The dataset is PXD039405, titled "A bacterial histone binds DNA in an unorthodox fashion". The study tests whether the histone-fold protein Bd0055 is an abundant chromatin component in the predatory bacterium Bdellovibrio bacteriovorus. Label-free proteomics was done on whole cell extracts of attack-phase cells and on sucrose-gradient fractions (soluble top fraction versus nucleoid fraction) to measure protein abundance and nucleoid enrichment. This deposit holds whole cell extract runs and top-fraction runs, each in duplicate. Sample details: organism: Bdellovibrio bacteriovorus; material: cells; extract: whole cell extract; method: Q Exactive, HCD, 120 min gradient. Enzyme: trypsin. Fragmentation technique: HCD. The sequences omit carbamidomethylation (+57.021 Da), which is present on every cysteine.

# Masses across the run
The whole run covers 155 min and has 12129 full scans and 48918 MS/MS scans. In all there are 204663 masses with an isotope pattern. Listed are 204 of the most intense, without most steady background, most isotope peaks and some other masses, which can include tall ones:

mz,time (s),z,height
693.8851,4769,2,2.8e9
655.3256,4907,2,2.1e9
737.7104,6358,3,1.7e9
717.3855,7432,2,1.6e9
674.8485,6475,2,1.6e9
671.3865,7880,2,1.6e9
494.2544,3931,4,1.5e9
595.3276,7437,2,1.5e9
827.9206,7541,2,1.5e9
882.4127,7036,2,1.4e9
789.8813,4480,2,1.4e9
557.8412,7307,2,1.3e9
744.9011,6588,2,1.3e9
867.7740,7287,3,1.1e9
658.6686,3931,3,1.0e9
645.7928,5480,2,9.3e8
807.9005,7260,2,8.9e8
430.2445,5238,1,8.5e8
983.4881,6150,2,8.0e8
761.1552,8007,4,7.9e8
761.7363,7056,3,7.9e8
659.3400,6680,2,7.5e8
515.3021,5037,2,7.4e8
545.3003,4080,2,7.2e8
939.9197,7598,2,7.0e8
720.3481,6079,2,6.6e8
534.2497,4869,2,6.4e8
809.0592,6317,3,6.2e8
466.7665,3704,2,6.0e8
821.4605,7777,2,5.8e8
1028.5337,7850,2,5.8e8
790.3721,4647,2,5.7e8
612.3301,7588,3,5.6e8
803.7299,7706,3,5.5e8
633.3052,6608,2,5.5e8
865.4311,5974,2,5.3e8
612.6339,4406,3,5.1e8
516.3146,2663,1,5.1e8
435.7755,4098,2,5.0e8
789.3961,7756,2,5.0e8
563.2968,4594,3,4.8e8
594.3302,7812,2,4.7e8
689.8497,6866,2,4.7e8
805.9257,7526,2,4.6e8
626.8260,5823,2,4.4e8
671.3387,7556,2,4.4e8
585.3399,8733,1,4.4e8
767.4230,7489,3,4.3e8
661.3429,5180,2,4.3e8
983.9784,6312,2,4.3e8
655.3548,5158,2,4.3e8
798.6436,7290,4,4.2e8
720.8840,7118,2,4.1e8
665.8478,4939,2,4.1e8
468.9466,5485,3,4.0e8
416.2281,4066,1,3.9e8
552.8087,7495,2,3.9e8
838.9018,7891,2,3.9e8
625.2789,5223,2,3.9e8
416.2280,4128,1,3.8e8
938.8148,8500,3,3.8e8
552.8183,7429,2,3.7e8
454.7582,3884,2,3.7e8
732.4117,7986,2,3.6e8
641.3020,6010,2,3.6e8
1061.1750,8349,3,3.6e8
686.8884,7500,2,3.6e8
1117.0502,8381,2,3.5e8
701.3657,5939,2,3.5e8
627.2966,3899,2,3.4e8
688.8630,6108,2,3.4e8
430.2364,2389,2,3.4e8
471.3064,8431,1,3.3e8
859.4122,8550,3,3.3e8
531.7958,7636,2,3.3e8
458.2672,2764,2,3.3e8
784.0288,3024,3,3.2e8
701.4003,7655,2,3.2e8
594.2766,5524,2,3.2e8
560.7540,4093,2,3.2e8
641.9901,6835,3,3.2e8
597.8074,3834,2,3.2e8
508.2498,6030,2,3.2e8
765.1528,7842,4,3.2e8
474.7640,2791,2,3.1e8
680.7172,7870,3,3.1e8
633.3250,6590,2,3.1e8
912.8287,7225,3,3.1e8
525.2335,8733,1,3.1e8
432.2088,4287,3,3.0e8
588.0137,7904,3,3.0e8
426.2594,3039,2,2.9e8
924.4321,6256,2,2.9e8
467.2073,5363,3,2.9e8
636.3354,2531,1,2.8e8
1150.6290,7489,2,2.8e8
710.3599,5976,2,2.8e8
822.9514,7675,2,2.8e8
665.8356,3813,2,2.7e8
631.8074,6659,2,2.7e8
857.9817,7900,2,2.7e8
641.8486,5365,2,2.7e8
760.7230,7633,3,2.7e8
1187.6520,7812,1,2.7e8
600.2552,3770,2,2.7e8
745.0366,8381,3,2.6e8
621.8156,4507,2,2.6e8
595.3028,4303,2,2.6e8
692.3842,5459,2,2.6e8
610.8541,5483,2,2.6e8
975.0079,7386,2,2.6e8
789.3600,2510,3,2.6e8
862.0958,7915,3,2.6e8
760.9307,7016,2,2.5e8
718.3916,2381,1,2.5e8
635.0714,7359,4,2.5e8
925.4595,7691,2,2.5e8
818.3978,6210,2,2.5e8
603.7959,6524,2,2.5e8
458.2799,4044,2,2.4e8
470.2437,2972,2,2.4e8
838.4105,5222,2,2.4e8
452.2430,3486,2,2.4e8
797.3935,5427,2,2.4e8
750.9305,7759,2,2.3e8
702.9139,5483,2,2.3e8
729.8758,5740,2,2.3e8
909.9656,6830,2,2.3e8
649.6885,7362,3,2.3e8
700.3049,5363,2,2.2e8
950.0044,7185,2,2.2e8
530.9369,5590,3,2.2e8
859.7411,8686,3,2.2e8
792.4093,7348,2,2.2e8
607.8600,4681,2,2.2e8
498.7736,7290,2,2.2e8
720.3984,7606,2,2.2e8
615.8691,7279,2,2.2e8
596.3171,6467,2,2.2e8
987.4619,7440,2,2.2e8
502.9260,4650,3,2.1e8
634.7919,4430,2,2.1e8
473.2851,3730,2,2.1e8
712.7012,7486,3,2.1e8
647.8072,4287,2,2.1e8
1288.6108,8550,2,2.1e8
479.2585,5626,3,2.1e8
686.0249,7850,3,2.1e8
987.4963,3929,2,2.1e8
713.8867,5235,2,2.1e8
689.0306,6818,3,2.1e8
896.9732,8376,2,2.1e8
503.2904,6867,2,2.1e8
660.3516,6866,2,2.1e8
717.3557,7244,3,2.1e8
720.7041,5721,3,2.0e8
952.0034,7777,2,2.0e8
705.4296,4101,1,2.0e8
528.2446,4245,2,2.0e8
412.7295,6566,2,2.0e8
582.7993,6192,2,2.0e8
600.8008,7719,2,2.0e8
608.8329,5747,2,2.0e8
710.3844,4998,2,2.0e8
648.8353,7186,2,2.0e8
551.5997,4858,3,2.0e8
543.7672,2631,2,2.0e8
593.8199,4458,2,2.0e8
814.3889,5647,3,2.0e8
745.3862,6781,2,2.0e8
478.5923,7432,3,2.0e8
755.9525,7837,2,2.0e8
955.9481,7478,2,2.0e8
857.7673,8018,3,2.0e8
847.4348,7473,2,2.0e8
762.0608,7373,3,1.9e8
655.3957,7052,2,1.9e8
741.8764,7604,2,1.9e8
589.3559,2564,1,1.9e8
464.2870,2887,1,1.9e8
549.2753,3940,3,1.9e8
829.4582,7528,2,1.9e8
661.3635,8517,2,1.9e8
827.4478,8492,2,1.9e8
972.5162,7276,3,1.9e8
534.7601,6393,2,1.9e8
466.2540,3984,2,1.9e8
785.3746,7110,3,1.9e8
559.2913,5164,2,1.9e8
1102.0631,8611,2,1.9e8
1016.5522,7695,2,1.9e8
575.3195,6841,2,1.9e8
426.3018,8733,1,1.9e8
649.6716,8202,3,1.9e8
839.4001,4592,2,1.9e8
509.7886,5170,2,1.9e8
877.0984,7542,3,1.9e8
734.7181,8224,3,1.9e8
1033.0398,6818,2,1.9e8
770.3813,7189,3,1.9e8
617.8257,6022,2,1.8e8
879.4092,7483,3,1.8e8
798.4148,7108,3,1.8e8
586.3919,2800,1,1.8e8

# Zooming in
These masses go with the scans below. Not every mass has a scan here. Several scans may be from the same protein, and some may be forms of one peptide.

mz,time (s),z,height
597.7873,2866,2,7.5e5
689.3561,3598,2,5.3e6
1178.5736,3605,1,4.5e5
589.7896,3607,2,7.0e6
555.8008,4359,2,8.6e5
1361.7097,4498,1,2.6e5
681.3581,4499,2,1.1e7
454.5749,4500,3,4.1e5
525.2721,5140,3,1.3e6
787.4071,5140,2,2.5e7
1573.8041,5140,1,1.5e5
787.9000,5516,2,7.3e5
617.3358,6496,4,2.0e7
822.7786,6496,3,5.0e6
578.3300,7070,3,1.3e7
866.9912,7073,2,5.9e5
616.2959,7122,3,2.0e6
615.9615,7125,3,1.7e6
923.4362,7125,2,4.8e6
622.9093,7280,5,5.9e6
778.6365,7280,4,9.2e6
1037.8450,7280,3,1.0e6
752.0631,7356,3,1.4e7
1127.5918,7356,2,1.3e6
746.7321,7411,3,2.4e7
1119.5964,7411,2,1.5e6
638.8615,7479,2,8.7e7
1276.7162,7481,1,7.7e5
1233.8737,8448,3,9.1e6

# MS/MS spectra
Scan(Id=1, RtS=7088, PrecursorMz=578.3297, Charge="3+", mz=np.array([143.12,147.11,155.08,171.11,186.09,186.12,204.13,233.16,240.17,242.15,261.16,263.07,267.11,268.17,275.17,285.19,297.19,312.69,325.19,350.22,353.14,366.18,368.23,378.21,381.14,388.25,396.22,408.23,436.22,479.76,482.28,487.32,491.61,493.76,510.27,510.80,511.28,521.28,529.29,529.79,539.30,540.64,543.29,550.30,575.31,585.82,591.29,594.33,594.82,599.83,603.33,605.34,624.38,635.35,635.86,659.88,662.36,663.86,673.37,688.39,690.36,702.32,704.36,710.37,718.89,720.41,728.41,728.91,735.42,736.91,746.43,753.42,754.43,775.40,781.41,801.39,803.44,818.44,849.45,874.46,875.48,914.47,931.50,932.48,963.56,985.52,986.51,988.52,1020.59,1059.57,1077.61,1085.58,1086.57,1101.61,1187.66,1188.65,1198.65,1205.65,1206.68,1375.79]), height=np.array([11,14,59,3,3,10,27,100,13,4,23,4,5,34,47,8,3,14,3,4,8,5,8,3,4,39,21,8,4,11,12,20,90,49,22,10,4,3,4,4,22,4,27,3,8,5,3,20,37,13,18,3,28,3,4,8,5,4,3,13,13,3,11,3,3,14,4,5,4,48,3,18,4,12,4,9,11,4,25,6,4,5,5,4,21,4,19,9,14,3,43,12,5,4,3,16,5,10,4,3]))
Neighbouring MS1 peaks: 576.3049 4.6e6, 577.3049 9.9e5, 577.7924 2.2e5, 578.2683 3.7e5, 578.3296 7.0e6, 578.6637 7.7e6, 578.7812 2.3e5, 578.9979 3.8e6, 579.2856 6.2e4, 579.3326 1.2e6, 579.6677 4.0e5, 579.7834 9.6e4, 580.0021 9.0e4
Sequence: IFPGIQGGPLEHVIAGK
P(correct): 0.99
Next best: n/a
Marked peaks: 143.12: int(GI-CO) | 147.11: y1 | 155.08: int(PG) | 171.11: int(GI) | 186.09: int(QG) | 186.12: y2-H2O | 204.13: y2 | 233.16: a2 | 242.15: int(IQ) | 261.16: b2 | 267.11: int(EH) | 268.17: int(PGI) | 275.17: y3 | 312.69: y6++ | 325.19: int(GGPL) | 350.22: int(HVI) | 366.18: int(EHV) | 388.25: y4 | 396.22: int(PGIQ) | 482.28: y9++ | 487.32: y5 | 491.61: y15+++ | 510.27: int(PGIQGG) | 510.80: y10++ | 539.30: y11++ | 594.33: y12-H2O++ | 594.82: y12-NH3++ | 603.33: y12++ | 624.38: y6 | 659.88: y13++ | 673.37: b13++ | 688.39: y14++ | 728.41: y15-NH3++ | 728.91: y15-NH3++ iso1 | 735.42: y7-H2O | 736.91: y15++ | 753.42: y7 | 849.45: b9-H2O | 963.56: y9 | 1020.59: y10 | 1077.61: y11 | 1187.66: y12-H2O | 1205.65: y12 | 1375.79: y14

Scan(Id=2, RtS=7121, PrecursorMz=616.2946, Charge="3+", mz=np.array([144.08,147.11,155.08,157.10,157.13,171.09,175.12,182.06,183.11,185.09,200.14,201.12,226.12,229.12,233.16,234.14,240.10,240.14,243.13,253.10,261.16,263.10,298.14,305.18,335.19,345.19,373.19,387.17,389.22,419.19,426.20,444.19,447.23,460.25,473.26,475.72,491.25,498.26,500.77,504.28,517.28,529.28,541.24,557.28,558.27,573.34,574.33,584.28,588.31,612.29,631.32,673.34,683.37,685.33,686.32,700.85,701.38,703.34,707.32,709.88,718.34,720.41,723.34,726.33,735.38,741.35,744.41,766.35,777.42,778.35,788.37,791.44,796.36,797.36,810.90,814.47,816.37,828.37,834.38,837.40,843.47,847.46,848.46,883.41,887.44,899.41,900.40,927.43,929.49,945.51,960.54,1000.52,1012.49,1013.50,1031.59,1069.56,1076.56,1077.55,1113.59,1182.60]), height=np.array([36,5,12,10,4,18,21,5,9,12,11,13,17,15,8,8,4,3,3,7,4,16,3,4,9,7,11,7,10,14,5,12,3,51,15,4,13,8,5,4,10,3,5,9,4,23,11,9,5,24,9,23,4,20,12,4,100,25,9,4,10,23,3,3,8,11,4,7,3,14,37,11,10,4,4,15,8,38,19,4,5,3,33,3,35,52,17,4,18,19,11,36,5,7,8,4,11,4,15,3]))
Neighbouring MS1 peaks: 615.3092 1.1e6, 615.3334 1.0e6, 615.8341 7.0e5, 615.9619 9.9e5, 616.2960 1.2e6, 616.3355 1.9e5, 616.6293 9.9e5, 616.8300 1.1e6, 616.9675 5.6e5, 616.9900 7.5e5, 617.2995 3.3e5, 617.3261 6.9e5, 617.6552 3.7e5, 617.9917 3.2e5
Sequence: QQFGLEMIASENYTSK as its M+1 isotope
P(correct): 0.99
Next best: n/a
Marked peaks: 147.11: y1 | 234.14: y2 | 240.10: b2-NH3 | 298.14: y5-NH3++ | 335.19: y3 | 387.17: b3-NH3 | 444.19: b4-NH3 | 498.26: y4 | 557.28: b5-NH3 | 612.29: y5 | 685.33: b6-H2O | 686.32: b6-NH3 | 703.34: b6 | 723.34: y6-H2O | 741.35: y6 | 816.37: b7-H2O | 828.37: y7 | 834.38: b7 | 899.41: y8 | 1012.49: y9 | 1013.50: y9 iso1

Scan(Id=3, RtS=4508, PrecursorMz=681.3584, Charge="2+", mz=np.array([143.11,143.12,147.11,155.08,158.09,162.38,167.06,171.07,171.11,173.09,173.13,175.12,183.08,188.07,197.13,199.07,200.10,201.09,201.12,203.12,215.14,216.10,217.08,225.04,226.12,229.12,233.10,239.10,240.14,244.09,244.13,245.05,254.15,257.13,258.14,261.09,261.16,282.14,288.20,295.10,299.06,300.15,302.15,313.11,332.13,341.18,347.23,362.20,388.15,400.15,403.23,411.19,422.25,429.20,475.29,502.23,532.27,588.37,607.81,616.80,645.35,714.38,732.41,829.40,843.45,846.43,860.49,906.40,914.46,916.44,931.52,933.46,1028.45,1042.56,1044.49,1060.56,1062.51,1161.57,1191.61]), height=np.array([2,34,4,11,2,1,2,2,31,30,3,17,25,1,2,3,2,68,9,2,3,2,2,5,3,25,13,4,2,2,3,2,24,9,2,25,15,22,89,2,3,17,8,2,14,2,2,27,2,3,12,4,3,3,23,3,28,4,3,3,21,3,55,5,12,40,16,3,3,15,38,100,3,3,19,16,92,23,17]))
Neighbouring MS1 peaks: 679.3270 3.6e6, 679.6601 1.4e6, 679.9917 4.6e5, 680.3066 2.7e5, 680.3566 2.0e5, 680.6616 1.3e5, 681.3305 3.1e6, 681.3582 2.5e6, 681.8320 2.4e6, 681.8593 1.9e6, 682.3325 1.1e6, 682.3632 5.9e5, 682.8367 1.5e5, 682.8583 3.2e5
Sequence: AVMEAQGSILTNK
P(correct): 0.99
Next best: n/a
Marked peaks: 143.12: a2 | 147.11: y1 | 171.11: b2 | 240.14: int(GSI-H2O) | 244.13: y2-NH3 | 258.14: int(GSI) | 261.16: y2 | 302.15: b3 | 332.13: int(MEA) | 362.20: y3 | 475.29: y4 | 502.23: b5 | 588.37: y5 | 843.45: y8-NH3 | 860.49: y8 | 931.52: y9 | 1042.56: y10-H2O | 1060.56: y10 | 1191.61: y11
Apparently also in the isolation window: EAVESNSIEDLR [z=2] - 175.12: y1 | 201.09: b2 | 288.20: y2 | 300.15: b3 | 403.23: y3 | 429.20: b4 | 532.27: y4 | 645.35: y5 | 846.43: y7 | 933.46: y8 | 1062.51: y9 | 1161.57: y10

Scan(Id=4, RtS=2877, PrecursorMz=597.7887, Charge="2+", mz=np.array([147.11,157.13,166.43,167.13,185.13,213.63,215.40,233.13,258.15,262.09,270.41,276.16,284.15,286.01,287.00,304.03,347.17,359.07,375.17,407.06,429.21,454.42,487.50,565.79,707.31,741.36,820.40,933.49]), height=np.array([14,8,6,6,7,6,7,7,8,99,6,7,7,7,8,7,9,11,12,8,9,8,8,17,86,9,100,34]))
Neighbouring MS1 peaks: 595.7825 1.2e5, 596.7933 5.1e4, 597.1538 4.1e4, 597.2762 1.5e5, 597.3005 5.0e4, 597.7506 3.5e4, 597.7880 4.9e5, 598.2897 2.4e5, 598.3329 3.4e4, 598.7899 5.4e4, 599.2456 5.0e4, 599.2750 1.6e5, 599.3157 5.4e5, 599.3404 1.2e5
Sequence: GGM[Oxidation]ILTNSEEK
P(correct): 0.99
Next best: n/a
Marked peaks: 147.11: y1 | 258.15: y2-H2O | 262.09: b3 | 276.16: y2 | 347.17: a4 | 375.17: b4 | 565.79: precursor-CH4SO++ | 707.31: y6 | 820.40: y7 | 933.49: y8

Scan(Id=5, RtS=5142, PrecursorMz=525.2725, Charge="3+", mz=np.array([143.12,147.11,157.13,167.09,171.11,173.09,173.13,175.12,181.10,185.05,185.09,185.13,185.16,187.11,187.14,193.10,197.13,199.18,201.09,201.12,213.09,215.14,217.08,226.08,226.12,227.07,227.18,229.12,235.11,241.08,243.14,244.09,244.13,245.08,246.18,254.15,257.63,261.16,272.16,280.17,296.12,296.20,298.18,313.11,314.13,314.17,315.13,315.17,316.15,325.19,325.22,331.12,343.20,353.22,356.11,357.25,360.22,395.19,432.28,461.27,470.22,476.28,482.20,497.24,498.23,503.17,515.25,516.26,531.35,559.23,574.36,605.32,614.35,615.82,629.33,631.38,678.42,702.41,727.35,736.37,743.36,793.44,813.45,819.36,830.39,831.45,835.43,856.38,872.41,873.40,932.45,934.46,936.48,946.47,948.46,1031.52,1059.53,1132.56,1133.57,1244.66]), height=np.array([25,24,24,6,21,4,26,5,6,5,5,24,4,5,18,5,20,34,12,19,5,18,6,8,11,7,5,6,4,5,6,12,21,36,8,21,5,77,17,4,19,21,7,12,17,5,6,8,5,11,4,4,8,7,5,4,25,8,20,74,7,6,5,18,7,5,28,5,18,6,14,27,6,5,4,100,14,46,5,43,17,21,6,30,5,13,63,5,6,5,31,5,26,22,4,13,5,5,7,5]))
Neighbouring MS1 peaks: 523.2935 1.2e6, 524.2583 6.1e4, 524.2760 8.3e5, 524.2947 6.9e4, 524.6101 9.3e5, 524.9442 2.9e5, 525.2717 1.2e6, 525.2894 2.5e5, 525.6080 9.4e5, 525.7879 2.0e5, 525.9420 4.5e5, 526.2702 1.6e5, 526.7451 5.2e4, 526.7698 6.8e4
Sequence: LAENSLDEAGITVNK
P(correct): 0.99
Next best: n/a
Marked peaks: 147.11: y1 | 157.13: a2 | 185.13: b2 | 243.14: y2-H2O | 244.13: y2-NH3 | 254.15: int(GIT-H2O) | 261.16: y2 | 272.16: int(GIT) | 313.11: int(ENS-H2O) | 314.17: b3 | 315.17: int(NSL) | 316.15: int(SLD) | 331.12: int(ENS) | 343.20: y3-NH3 | 360.22: y3 | 461.27: y4 | 497.24: b5-H2O | 515.25: b5 | 574.36: y5 | 614.35: y6-NH3 | 631.38: y6 | 702.41: y7 | 743.36: b7 | 813.45: y8-H2O | 831.45: y8 | 946.47: y9

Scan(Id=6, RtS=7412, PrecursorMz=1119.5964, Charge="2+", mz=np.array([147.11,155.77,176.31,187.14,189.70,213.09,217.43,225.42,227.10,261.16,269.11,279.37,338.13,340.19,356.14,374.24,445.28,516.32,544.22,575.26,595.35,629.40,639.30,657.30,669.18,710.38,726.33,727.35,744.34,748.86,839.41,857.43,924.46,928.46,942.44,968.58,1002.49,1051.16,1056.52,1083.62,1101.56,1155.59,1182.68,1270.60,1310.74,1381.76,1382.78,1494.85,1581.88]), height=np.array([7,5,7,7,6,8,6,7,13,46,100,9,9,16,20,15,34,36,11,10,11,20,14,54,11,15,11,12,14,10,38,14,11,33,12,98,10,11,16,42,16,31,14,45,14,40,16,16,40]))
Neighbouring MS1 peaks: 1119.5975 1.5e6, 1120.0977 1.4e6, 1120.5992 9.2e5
Sequence: MHSTSLSLAQVDPEILAAINK
P(correct): 0.99
Next best: n/a
Marked peaks: 147.11: y1 | 213.09: int(DP) | 227.10: int(PE) | 261.16: y2 | 269.11: b2 | 338.13: b3-H2O | 340.19: int(PEI) | 356.14: b3 | 374.24: y3 | 445.28: y4 | 516.32: y5 | 544.22: b5 | 595.35: int(PEILAA) | 629.40: y6 | 639.30: b6-H2O | 657.30: b6 | 726.33: b7-H2O | 744.34: b7 | 748.86: b14++ | 839.41: b8-H2O | 857.43: b8 | 924.46: b18-NH3++ | 928.46: b9 | 968.58: y9 | 1056.52: b10 | 1083.62: y10 | 1155.59: b11 | 1182.68: y11 | 1270.60: b12 | 1310.74: y12 | 1381.76: y13 | 1494.85: y14 | 1581.88: y15

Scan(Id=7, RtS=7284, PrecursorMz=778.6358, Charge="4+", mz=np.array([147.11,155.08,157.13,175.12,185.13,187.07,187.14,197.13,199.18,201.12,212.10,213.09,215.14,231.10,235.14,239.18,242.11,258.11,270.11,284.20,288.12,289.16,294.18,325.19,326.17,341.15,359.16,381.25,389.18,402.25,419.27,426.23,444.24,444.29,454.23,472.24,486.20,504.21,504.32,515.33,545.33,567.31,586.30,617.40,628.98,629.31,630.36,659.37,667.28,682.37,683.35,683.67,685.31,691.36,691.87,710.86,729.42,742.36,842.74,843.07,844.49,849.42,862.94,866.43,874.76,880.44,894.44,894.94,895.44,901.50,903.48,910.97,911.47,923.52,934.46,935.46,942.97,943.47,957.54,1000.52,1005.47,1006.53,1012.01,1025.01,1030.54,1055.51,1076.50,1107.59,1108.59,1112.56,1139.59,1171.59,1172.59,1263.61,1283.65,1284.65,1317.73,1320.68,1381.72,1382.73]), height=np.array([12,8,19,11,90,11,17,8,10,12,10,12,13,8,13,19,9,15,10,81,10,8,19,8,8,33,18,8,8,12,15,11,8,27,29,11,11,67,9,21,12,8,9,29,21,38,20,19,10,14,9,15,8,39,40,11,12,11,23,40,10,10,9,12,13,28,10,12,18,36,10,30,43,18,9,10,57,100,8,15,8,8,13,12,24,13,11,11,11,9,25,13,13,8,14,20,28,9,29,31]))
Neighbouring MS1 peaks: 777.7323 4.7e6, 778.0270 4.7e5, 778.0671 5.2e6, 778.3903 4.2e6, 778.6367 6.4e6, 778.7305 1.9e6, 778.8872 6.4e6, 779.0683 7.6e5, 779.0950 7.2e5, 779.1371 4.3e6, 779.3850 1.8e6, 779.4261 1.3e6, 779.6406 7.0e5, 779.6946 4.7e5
Sequence: AGETILGMDLSHGGHLTHGSPVNFSGMLFK as its M+1 isotope
P(correct): 0.99
Next best: n/a
Marked peaks: 147.11: y1 | 242.11: int(GSP) | 258.11: b3 | 270.11: int(GET-H2O) | 284.20: int(ILG) | 288.12: int(GET) | 294.18: y2 | 341.15: b4-H2O | 359.16: b4 | 389.18: int(SGML) | 454.23: b5-H2O | 472.24: b5 | 567.31: b6-H2O | 628.98: b19+++ | 629.31: y18+++ | 682.37: y6 | 710.86: y13++ | 842.74: y24+++ | 843.07: y24+++ iso1 | 880.44: y25+++ | 934.46: y18-H2O++ | 942.97: b19++ | 943.47: y8 | 1012.01: y19++ | 1055.51: y20++ | 1139.59: y10 | 1263.61: y24++ | 1283.65: y12 | 1284.65: y12 iso1

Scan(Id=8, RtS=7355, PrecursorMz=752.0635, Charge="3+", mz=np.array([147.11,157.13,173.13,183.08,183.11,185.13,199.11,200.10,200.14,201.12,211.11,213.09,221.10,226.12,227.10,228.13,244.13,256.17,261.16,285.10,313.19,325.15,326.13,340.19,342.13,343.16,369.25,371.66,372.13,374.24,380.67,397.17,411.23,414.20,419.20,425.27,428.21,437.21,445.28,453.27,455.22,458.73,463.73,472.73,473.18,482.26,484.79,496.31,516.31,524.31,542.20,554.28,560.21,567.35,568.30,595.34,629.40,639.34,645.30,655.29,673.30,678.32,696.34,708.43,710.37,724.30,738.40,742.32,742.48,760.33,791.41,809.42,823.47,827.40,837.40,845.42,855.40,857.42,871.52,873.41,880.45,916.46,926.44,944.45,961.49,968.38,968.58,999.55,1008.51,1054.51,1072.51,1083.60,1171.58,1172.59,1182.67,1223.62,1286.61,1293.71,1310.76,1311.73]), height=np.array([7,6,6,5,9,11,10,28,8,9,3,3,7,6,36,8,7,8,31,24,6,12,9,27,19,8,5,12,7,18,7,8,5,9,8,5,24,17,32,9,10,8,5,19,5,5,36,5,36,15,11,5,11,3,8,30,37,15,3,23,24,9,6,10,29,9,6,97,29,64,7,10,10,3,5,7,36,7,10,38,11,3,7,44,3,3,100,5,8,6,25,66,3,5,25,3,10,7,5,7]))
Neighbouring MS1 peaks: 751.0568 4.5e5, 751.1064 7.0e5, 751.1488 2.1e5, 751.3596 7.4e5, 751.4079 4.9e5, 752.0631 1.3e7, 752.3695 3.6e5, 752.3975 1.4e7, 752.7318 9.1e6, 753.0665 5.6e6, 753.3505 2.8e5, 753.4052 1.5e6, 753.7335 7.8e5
Against scan 6, the neutral mass is about 15.99 Da heavier. Recurring here: that scan's y2, y3, y4, y5, y6, y9, y10 and y11. Shifted by that mass: scan 6's b2 to 285.10, b3 to 372.13, b5 to 560.21, b6 to 673.30, b7 to 760.33.
Sequence: M[Oxidation]HSTSLSLAQVDPEILAAINK
P(correct): 0.99
Next best: n/a
Marked peaks: 147.11: y1 | 157.13: int(LA-CO) | 173.13: int(SL-CO) | 183.11: int(SL-H2O) | 185.13: int(LA) | 199.11: int(PE-CO) | 200.10: int(AQ) | 200.14: int(QV-CO) | 201.12: int(SL) | 213.09: int(DP) | 221.10: b2-CH4SO | 227.10: int(PE) | 228.13: int(QV) | 244.13: y2-NH3 | 256.17: int(LAA) | 261.16: y2 | 285.10: b2 | 313.19: int(LAQ) | 340.19: int(PEI) | 342.13: int(DPE) | 343.16: int(QVD) | 369.25: int(ILAA) | 371.66: b7-H2O++ | 372.13: b3 | 374.24: y3 | 380.67: b7++ | 414.20: int(AQVD) | 428.21: b8-H2O++ | 437.21: b8++ | 445.28: y4 | 453.27: int(PEIL) | 463.73: b9-H2O++ | 472.73: b9++ | 473.18: b4 | 484.79: y9++ | 516.31: y5 | 524.31: int(PEILA) | 542.20: b5-H2O | 560.21: b5 | 595.34: int(PEILAA) | 629.40: y6 | 645.30: a6 | 655.29: b6-H2O | 673.30: b6 | 696.34: b7-CH4SO | 742.32: b7-H2O | 742.48: y7 | 760.33: b7 | 845.42: a8 | 855.40: b8-H2O | 871.52: y8 | 873.41: b8 | 880.45: b9-CH4SO | 916.46: a9 | 926.44: b9-H2O | 944.45: b9 | 968.58: y9 | 1008.51: b10-CH4SO | 1054.51: b10-H2O | 1072.51: b10 | 1083.60: y10 | 1171.58: b11 | 1182.67: y11 | 1286.61: b12 | 1293.71: y12-NH3

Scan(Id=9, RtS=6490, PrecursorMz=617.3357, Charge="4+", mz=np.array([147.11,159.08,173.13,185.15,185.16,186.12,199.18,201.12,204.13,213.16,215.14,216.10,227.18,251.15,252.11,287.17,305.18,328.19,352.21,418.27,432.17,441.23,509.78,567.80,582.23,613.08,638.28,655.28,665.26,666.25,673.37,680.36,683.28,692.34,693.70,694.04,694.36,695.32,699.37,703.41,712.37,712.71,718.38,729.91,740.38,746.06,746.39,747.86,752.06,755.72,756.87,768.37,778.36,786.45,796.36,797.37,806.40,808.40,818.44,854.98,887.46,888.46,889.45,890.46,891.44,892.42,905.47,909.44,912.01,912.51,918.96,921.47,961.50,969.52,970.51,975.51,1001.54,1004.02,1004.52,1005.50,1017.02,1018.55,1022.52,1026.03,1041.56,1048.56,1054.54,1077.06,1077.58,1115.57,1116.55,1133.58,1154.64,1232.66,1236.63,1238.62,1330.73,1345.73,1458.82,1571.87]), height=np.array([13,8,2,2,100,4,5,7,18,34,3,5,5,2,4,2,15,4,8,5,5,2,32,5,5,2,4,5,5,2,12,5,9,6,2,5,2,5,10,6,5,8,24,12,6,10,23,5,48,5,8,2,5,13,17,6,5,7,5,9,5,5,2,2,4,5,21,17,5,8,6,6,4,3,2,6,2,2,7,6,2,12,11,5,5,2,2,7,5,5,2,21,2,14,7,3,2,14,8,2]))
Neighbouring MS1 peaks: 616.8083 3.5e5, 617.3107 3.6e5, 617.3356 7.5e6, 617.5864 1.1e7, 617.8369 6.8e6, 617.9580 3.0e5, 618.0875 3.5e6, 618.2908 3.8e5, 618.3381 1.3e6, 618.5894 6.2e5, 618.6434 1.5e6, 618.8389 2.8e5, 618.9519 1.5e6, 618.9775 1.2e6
Sequence: LVTGGTDNHLILVDLSDREITGK
P(correct): 0.99
Next best: n/a
Marked peaks: 147.11: y1 | 159.08: int(TG) | 185.16: a2 | 186.12: y2-H2O | 199.18: int(LI-CO) | 201.12: y4-NH3++ | 204.13: y2 | 213.16: b2 | 215.14: int(IT) | 216.10: int(TGG) | 227.18: int(LI) | 251.15: int(HL) | 252.11: int(NH) | 287.17: y3-H2O | 305.18: y3 | 328.19: int(LVD) | 352.21: y6++ | 418.27: y4 | 509.78: y9++ | 613.08: precursor-NH3++++ | 673.37: y12++ | 680.36: y18+++ | 699.37: y19+++ | 703.41: y6 | 718.38: y20+++ | 729.91: y13++ | 752.06: y21+++ | 786.45: y14++ | 818.44: y7 | 854.98: y15++ | 887.46: y8-H2O | 888.46: y8-H2O iso1 | 905.47: y8 | 912.01: y16++ | 912.51: y16++ iso1 | 969.52: y17++ | 1018.55: y9 | 1048.56: y19++ | 1077.06: y20++ | 1115.57: y10-H2O | 1116.55: y10-NH3 | 1133.58: y10 | 1232.66: y11 | 1345.73: y12 | 1458.82: y13

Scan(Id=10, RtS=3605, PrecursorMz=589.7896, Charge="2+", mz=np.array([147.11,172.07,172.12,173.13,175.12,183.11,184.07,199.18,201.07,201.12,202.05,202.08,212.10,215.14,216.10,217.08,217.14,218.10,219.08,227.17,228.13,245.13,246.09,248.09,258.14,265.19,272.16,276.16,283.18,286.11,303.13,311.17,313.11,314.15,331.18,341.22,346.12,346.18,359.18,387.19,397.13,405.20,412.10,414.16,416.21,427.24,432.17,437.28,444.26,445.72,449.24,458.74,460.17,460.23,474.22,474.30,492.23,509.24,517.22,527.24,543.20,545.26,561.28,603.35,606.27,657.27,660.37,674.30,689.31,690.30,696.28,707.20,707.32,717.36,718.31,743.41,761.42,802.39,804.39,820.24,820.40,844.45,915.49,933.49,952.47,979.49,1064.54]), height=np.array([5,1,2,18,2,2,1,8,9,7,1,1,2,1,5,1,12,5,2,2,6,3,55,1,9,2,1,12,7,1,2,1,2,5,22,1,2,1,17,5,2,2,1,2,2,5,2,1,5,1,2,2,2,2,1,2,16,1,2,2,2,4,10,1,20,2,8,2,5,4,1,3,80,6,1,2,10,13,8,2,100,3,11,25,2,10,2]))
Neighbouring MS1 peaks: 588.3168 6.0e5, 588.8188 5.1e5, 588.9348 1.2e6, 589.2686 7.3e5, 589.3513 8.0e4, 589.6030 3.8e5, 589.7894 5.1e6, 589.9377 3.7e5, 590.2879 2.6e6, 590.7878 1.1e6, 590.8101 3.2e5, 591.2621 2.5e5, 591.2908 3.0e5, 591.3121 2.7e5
Compared with scan 4, the neutral mass is about 16.00 Da lighter. Shared peaks include that scan's y1, y2, y6, y7 and y8. Moved by the same mass: that scan's b3 to 246.09, b4 to 359.18.
Sequence: GGMILTNSEEK
P(correct): 0.99
Next best: n/a
Marked peaks: 147.11: y1 | 184.07: int(NS-H2O) | 199.18: int(IL-CO) | 202.08: int(NS) | 215.14: int(LT) | 216.10: int(TN) | 217.08: int(SE) | 217.14: int(MI-CO) | 218.10: a3 | 227.17: int(IL) | 245.13: int(MI) | 246.09: b3 | 258.14: y2-H2O | 276.16: y2 | 303.13: int(TNS) | 331.18: a4 | 346.12: int(SEE) | 359.18: b4 | 387.19: y3-H2O | 405.20: y3 | 416.21: int(LTNS) | 432.17: int(TNSE) | 460.17: int(NSEE) | 492.23: y4 | 561.28: y10++ | 606.27: y5 | 689.31: y6-H2O | 690.30: y6-NH3 | 707.32: y6 | 802.39: y7-H2O | 820.40: y7 | 933.49: y8
Apparently also in the isolation window: TVAM[Oxidation]TGEVSLR [z=2] - 175.12: y1 | 201.12: b2 | 272.16: b3 | 474.30: y4 | 603.35: y5 | 660.37: y6 | 761.42: y7 | 979.49: y9

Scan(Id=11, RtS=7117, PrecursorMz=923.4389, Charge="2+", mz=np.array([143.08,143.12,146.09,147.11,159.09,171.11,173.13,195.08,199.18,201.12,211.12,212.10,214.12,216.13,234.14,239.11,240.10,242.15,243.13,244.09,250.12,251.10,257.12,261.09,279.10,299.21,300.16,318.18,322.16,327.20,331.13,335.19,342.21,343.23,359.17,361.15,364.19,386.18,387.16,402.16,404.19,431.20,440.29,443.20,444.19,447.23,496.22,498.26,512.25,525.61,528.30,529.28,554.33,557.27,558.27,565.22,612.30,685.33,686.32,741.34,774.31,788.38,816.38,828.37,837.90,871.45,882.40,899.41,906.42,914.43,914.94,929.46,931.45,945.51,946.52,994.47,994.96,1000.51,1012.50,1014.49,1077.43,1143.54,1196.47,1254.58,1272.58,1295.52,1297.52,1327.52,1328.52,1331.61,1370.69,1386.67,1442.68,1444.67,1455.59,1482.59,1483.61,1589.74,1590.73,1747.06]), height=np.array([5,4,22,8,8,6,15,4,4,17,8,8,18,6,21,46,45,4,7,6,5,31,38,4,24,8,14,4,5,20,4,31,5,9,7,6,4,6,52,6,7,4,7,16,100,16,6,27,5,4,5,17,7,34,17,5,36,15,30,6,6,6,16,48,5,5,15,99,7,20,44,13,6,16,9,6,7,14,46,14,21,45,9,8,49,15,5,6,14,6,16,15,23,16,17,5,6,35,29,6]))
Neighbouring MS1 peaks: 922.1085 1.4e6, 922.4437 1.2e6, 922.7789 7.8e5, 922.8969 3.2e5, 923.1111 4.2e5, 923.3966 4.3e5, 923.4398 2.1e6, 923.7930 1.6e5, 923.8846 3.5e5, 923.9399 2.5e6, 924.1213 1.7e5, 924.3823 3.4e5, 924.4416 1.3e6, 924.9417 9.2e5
Sequence: QQFGLEMIASENYTSK
P(correct): 0.99
Next best: n/a
Marked peaks: 143.12: int(GL-CO) | 147.11: y1 | 171.11: int(GL) | 216.13: y2-H2O | 234.14: y2 | 239.11: b2-H2O | 240.10: b2-NH3 | 243.13: int(LE) | 244.09: int(EN) | 257.12: b2 | 261.09: int(EM) | 300.16: int(GLE) | 318.18: int(FGL) | 331.13: int(SEN) | 335.19: y3 | 386.18: b3-H2O | 387.16: b3-NH3 | 402.16: int(ASEN) | 404.19: b3 | 443.20: b4-H2O | 444.19: b4-NH3 | 447.23: int(FGLE) | 498.26: y4 | 557.27: b5-NH3 | 612.30: y5 | 685.33: b6-H2O | 686.32: b6-NH3 | 741.34: y6 | 816.38: b7-H2O | 828.37: y7 | 899.41: y8 | 914.43: precursor-H2O++ | 929.46: b8-H2O | 994.47: y9-H2O | 1012.50: y9 | 1143.54: y10 | 1254.58: y11-H2O | 1272.58: y11 | 1331.61: b12-NH3 | 1442.68: y13 | 1589.74: y14

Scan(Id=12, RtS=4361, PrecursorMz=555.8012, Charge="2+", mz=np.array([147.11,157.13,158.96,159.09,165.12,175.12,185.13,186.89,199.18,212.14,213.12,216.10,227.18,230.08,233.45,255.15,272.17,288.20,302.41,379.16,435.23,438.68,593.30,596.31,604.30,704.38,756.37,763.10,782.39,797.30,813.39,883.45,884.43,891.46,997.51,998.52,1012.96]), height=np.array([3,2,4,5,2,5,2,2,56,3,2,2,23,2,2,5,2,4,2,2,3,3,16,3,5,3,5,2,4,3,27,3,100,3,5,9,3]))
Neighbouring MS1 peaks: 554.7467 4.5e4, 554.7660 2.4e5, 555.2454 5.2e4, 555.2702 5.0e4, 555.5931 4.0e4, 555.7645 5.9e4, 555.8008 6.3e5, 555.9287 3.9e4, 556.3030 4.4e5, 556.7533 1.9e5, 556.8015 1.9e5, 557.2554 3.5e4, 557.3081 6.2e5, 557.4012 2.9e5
Sequence: IIAGYSAYPR
P(correct): 0.99
Next best: n/a
Marked peaks: 157.13: int(IA-CO) | 175.12: y1 | 185.13: int(IA) | 199.18: a2 | 227.18: b2 | 255.15: y2-NH3 | 272.17: y2 | 435.23: y3 | 593.30: y5 | 756.37: y6 | 813.39: y7 | 884.43: y8 | 997.51: y9

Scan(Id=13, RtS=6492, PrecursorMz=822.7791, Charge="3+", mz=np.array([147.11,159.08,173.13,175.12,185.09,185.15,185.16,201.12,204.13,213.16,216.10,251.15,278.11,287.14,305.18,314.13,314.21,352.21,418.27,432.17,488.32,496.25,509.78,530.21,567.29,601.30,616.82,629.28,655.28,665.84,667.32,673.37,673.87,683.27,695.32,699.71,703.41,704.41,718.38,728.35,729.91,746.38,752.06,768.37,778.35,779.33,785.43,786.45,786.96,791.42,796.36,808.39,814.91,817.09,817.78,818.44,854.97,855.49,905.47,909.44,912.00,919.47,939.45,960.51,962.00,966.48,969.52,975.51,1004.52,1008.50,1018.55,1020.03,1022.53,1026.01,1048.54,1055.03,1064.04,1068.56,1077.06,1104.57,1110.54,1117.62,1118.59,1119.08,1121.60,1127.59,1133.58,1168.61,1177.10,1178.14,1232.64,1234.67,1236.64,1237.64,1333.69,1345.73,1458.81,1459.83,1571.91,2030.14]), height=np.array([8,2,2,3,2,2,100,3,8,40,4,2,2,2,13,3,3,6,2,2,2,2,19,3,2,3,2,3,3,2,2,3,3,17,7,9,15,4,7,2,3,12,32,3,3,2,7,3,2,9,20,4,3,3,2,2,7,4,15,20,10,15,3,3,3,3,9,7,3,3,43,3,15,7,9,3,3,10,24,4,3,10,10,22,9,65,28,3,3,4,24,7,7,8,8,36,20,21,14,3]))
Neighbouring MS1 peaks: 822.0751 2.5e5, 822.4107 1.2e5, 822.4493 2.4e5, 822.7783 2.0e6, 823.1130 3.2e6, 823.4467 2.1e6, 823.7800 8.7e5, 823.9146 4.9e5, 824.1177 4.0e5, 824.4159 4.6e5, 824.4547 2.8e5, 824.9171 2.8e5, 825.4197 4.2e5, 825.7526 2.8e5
The same neutral mass as scan 9, in a different charge state and at about the same time. Recurring here: scan 9's y14++, y15++, y16++, y17++, y19++, y20++, y20+++ and y21+++.
Sequence: LVTGGTDNHLILVDLSDREITGK
P(correct): 0.99
Next best: n/a
Marked peaks: 147.11: y1 | 159.08: int(TG) | 185.16: a2 | 201.12: y4-NH3++ | 204.13: y2 | 213.16: b2 | 216.10: int(TGG) | 251.15: int(HL) | 305.18: y3 | 314.21: b3 | 352.21: y6++ | 418.27: y4 | 496.25: b10-NH3++ | 509.78: y9++ | 567.29: y10++ | 616.82: y11++ | 673.37: y12++ | 673.87: y12++ iso1 | 703.41: y6 | 718.38: y20+++ | 729.91: y13++ | 752.06: y21+++ | 786.45: y14++ | 817.09: precursor-NH3+++ | 818.44: y7 | 854.97: y15++ | 905.47: y8 | 912.00: y16++ | 960.51: b18++ | 969.52: y17++ | 1008.50: b10 | 1018.55: y9 | 1020.03: y18++ | 1048.54: y19++ | 1068.56: y20-NH3++ | 1077.06: y20++ | 1104.57: b11-NH3 | 1118.59: y21-H2O++ | 1119.08: y21-NH3++ | 1121.60: b11 | 1127.59: y21++ | 1133.58: y10 | 1168.61: y22-NH3++ | 1177.10: y22++ | 1232.64: y11 | 1234.67: b12 | 1345.73: y12 | 1458.81: y13 | 1459.83: y13 iso1 | 1571.91: y14

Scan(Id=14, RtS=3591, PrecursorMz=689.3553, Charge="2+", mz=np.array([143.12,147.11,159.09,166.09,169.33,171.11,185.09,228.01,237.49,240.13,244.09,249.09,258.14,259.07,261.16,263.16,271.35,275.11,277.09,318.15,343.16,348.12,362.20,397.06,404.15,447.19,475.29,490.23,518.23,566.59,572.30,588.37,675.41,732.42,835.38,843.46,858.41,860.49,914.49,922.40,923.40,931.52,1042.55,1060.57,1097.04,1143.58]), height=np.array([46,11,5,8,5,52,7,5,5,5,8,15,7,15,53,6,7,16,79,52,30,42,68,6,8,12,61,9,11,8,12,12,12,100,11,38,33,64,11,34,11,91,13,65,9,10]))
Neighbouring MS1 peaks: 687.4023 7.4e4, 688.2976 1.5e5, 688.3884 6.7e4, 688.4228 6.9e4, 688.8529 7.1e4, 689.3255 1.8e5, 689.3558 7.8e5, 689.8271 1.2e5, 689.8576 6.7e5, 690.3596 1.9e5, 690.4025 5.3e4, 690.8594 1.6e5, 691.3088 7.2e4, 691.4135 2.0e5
Against scan 3, the neutral mass is about 15.99 Da heavier. Recurring here: scan 3's y1, y2, y3, y4, y5, y8, y9 and y10. Moved by the same mass: that scan's b3 to 318.15, b5 to 518.23.
Sequence: AVM[Oxidation]EAQGSILTNK
P(correct): 0.99
Next best: n/a
Marked peaks: 143.12: a2 | 147.11: y1 | 171.11: b2 | 249.09: int(M[Oxidation]E-CO) | 258.14: int(GSI) | 259.07: int(M[Oxidation]E-H2O) | 261.16: y2 | 277.09: int(M[Oxidation]E) | 318.15: b3 | 348.12: int(M[Oxidation]EA) | 362.20: y3 | 447.19: b4 | 475.29: y4 | 490.23: a5 | 518.23: b5 | 588.37: y5 | 675.41: y6 | 732.42: y7 | 843.46: y8-NH3 | 860.49: y8 | 914.49: y9-NH3 | 931.52: y9 | 1042.55: y10-H2O | 1060.57: y10

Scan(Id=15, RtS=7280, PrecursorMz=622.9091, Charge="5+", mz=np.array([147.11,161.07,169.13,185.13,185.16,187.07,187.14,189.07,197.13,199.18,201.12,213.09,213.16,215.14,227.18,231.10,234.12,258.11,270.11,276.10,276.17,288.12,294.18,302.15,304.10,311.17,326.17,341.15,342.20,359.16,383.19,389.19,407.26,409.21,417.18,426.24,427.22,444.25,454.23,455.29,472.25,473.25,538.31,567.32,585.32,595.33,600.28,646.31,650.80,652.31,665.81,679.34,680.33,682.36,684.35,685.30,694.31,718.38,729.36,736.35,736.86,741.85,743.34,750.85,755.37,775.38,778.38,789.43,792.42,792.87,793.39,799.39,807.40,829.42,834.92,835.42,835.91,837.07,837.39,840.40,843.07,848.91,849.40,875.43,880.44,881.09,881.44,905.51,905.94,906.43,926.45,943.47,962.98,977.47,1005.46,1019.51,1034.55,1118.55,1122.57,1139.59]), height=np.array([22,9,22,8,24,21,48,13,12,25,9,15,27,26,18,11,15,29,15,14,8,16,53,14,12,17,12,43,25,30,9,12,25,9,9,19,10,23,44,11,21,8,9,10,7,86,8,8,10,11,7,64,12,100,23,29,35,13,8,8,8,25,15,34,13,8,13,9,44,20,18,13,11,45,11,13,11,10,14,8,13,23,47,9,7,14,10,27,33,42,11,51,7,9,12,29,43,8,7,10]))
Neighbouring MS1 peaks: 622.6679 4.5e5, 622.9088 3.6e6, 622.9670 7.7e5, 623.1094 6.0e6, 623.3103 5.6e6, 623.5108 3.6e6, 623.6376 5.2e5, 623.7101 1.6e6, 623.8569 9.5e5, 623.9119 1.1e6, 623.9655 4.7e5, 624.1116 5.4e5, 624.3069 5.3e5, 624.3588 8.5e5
Sequence: AGETILGMDLSHGGHLTHGSPVNFSGMLFK
P(correct): 0.90
Next best: n/a
Marked peaks: 147.11: y1 | 258.11: b3 | 270.11: int(GET-H2O) | 276.10: int(SGM) | 276.17: y2-H2O | 288.12: int(GET) | 294.18: y2 | 302.15: int(LGM) | 304.10: int(GMD) | 311.17: int(PVN) | 341.15: b4-H2O | 359.16: b4 | 389.19: int(SGML) | 407.26: y3 | 417.18: int(LGMD) | 454.23: b5-H2O | 538.31: y4 | 567.32: b6-H2O | 585.32: b6 | 595.33: y5 | 682.36: y6 | 755.37: b8-H2O | 829.42: y7 | 880.44: y25+++ | 926.45: y8-NH3 | 943.47: y8 | 977.47: b20-H2O++ | 1122.57: y10-NH3 | 1139.59: y10
Apparently also in the isolation window: VLEILGFEQAK [z=2] - 213.16: b2 | 342.20: b3 | 455.29: b4 | 679.34: y6 | 792.42: y7 | 905.51: y8 | 1034.55: y9

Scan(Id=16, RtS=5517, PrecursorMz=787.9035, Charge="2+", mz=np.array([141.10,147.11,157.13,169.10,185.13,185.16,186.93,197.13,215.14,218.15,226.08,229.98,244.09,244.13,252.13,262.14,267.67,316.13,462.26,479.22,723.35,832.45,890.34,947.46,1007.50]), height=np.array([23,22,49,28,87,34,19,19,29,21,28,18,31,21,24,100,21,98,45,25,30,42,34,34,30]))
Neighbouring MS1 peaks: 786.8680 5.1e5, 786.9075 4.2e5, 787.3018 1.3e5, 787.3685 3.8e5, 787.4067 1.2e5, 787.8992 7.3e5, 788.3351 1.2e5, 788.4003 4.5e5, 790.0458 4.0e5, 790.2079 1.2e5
Against scan 5, this peptide measures about 1.00 Da heavier. The peaks in common include scan 5's b2 and y1. Moved by the same mass: scan 5's y4 to 462.26, y8 to 832.45, y9 to 947.46.
Sequence: LAENSLDEAGITVN[Deamidated]K
P(correct): 0.75
Next best: n/a
Marked peaks: 147.11: y1 | 157.13: a2 | 185.13: b2 | 197.13: int(IT-H2O) | 215.14: int(IT) | 226.08: int(EN-H2O) | 244.09: int(EN) | 244.13: y2-H2O | 262.14: y2 | 462.26: y4 | 832.45: y8 | 947.46: y9

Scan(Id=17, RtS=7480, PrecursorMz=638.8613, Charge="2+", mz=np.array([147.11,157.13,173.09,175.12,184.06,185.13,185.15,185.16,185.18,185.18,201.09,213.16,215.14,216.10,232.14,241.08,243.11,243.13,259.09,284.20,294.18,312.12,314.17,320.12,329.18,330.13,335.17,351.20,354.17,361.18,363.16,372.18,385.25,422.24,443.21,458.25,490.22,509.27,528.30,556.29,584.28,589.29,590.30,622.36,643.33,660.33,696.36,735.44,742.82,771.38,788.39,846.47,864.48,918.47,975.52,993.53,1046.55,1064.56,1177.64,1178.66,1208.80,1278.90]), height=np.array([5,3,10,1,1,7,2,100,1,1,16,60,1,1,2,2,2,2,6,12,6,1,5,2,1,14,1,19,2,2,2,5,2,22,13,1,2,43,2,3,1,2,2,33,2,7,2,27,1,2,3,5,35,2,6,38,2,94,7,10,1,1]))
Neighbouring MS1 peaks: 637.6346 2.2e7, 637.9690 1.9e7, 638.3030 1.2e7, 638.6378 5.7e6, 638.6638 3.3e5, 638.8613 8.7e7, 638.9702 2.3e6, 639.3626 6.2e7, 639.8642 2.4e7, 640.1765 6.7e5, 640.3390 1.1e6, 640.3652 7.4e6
Sequence: VLAEELLSAGFK
P(correct): 0.99
Next best: n/a
Marked peaks: 147.11: y1 | 157.13: int(LA-CO) | 173.09: int(AE-CO) | 185.13: int(LA) | 185.16: a2 | 201.09: int(AE) | 213.16: b2 | 215.14: int(EL-CO) | 216.10: int(SAG) | 241.08: int(EE-H2O) | 243.13: int(EL) | 259.09: int(EE) | 284.20: b3 | 294.18: y2 | 312.12: int(AEE-H2O) | 314.17: int(LAE) | 329.18: int(LSAG) | 330.13: int(AEE) | 351.20: y3 | 354.17: int(EEL-H2O) | 363.16: int(SAGF) | 372.18: int(EEL) | 385.25: int(LLSA) | 422.24: y4 | 443.21: int(LAEE) | 509.27: y5 | 622.36: y6 | 735.44: y7 | 846.47: y8-H2O | 864.48: y8 | 975.52: y9-H2O | 993.53: y9 | 1046.55: y10-H2O | 1064.56: y10 | 1177.64: y11

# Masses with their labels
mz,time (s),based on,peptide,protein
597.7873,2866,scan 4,GGM[Oxidation]ILTNSEEK,glyA
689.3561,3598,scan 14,AVM[Oxidation]EAQGSILTNK,glyA
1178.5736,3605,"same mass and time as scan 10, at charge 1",GGMILTNSEEK,glyA
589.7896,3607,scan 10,GGMILTNSEEK,glyA
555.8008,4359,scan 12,IIAGYSAYPR,glyA
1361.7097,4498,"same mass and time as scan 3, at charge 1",AVMEAQGSILTNK,glyA
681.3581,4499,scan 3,AVMEAQGSILTNK,glyA
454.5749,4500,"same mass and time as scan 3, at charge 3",AVMEAQGSILTNK,glyA
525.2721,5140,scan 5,LAENSLDEAGITVNK,glyA
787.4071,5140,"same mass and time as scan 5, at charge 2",LAENSLDEAGITVNK,glyA
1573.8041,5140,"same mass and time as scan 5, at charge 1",LAENSLDEAGITVNK,glyA
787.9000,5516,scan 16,LAENSLDEAGITVN[Deamidated]K (uncertain),"glyA, if the peptide is right"
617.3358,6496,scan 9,LVTGGTDNHLILVDLSDREITGK,glyA
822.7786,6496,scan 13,LVTGGTDNHLILVDLSDREITGK,glyA
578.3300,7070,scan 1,IFPGIQGGPLEHVIAGK,glyA
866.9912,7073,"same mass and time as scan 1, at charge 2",IFPGIQGGPLEHVIAGK,glyA
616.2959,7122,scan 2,QQFGLEMIASENYTSK as its M+1 isotope,glyA
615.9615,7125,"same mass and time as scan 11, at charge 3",QQFGLEMIASENYTSK,glyA
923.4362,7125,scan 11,QQFGLEMIASENYTSK,glyA
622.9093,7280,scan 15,AGETILGMDLSHGGHLTHGSPVNFSGMLFK,glyA
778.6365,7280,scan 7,AGETILGMDLSHGGHLTHGSPVNFSGMLFK as its M+1 isotope,glyA
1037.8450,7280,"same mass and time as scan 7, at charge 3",AGETILGMDLSHGGHLTHGSPVNFSGMLFK as its M+1 isotope,glyA
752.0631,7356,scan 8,M[Oxidation]HSTSLSLAQVDPEILAAINK,glyA
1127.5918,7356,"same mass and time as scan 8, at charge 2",M[Oxidation]HSTSLSLAQVDPEILAAINK,glyA
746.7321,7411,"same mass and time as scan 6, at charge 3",MHSTSLSLAQVDPEILAAINK,glyA
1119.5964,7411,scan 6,MHSTSLSLAQVDPEILAAINK,glyA
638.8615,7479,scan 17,VLAEELLSAGFK,glyA
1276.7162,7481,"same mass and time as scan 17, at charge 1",VLAEELLSAGFK,glyA
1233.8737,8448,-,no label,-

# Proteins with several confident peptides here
- Scans 1, 2, 3, 4, 5, 6, 7, 8, 9, 10, 11, 12, 13, 14, 15 and 17: 10 peptides of Serine hydroxymethyltransferase (glyA, Q6MLK1). These scans cover residues 1-21, 26-54, 112-141, 171-180, 237-247, 255-271 and 296-345 of its 415 residues. Scan 16 may belong here too.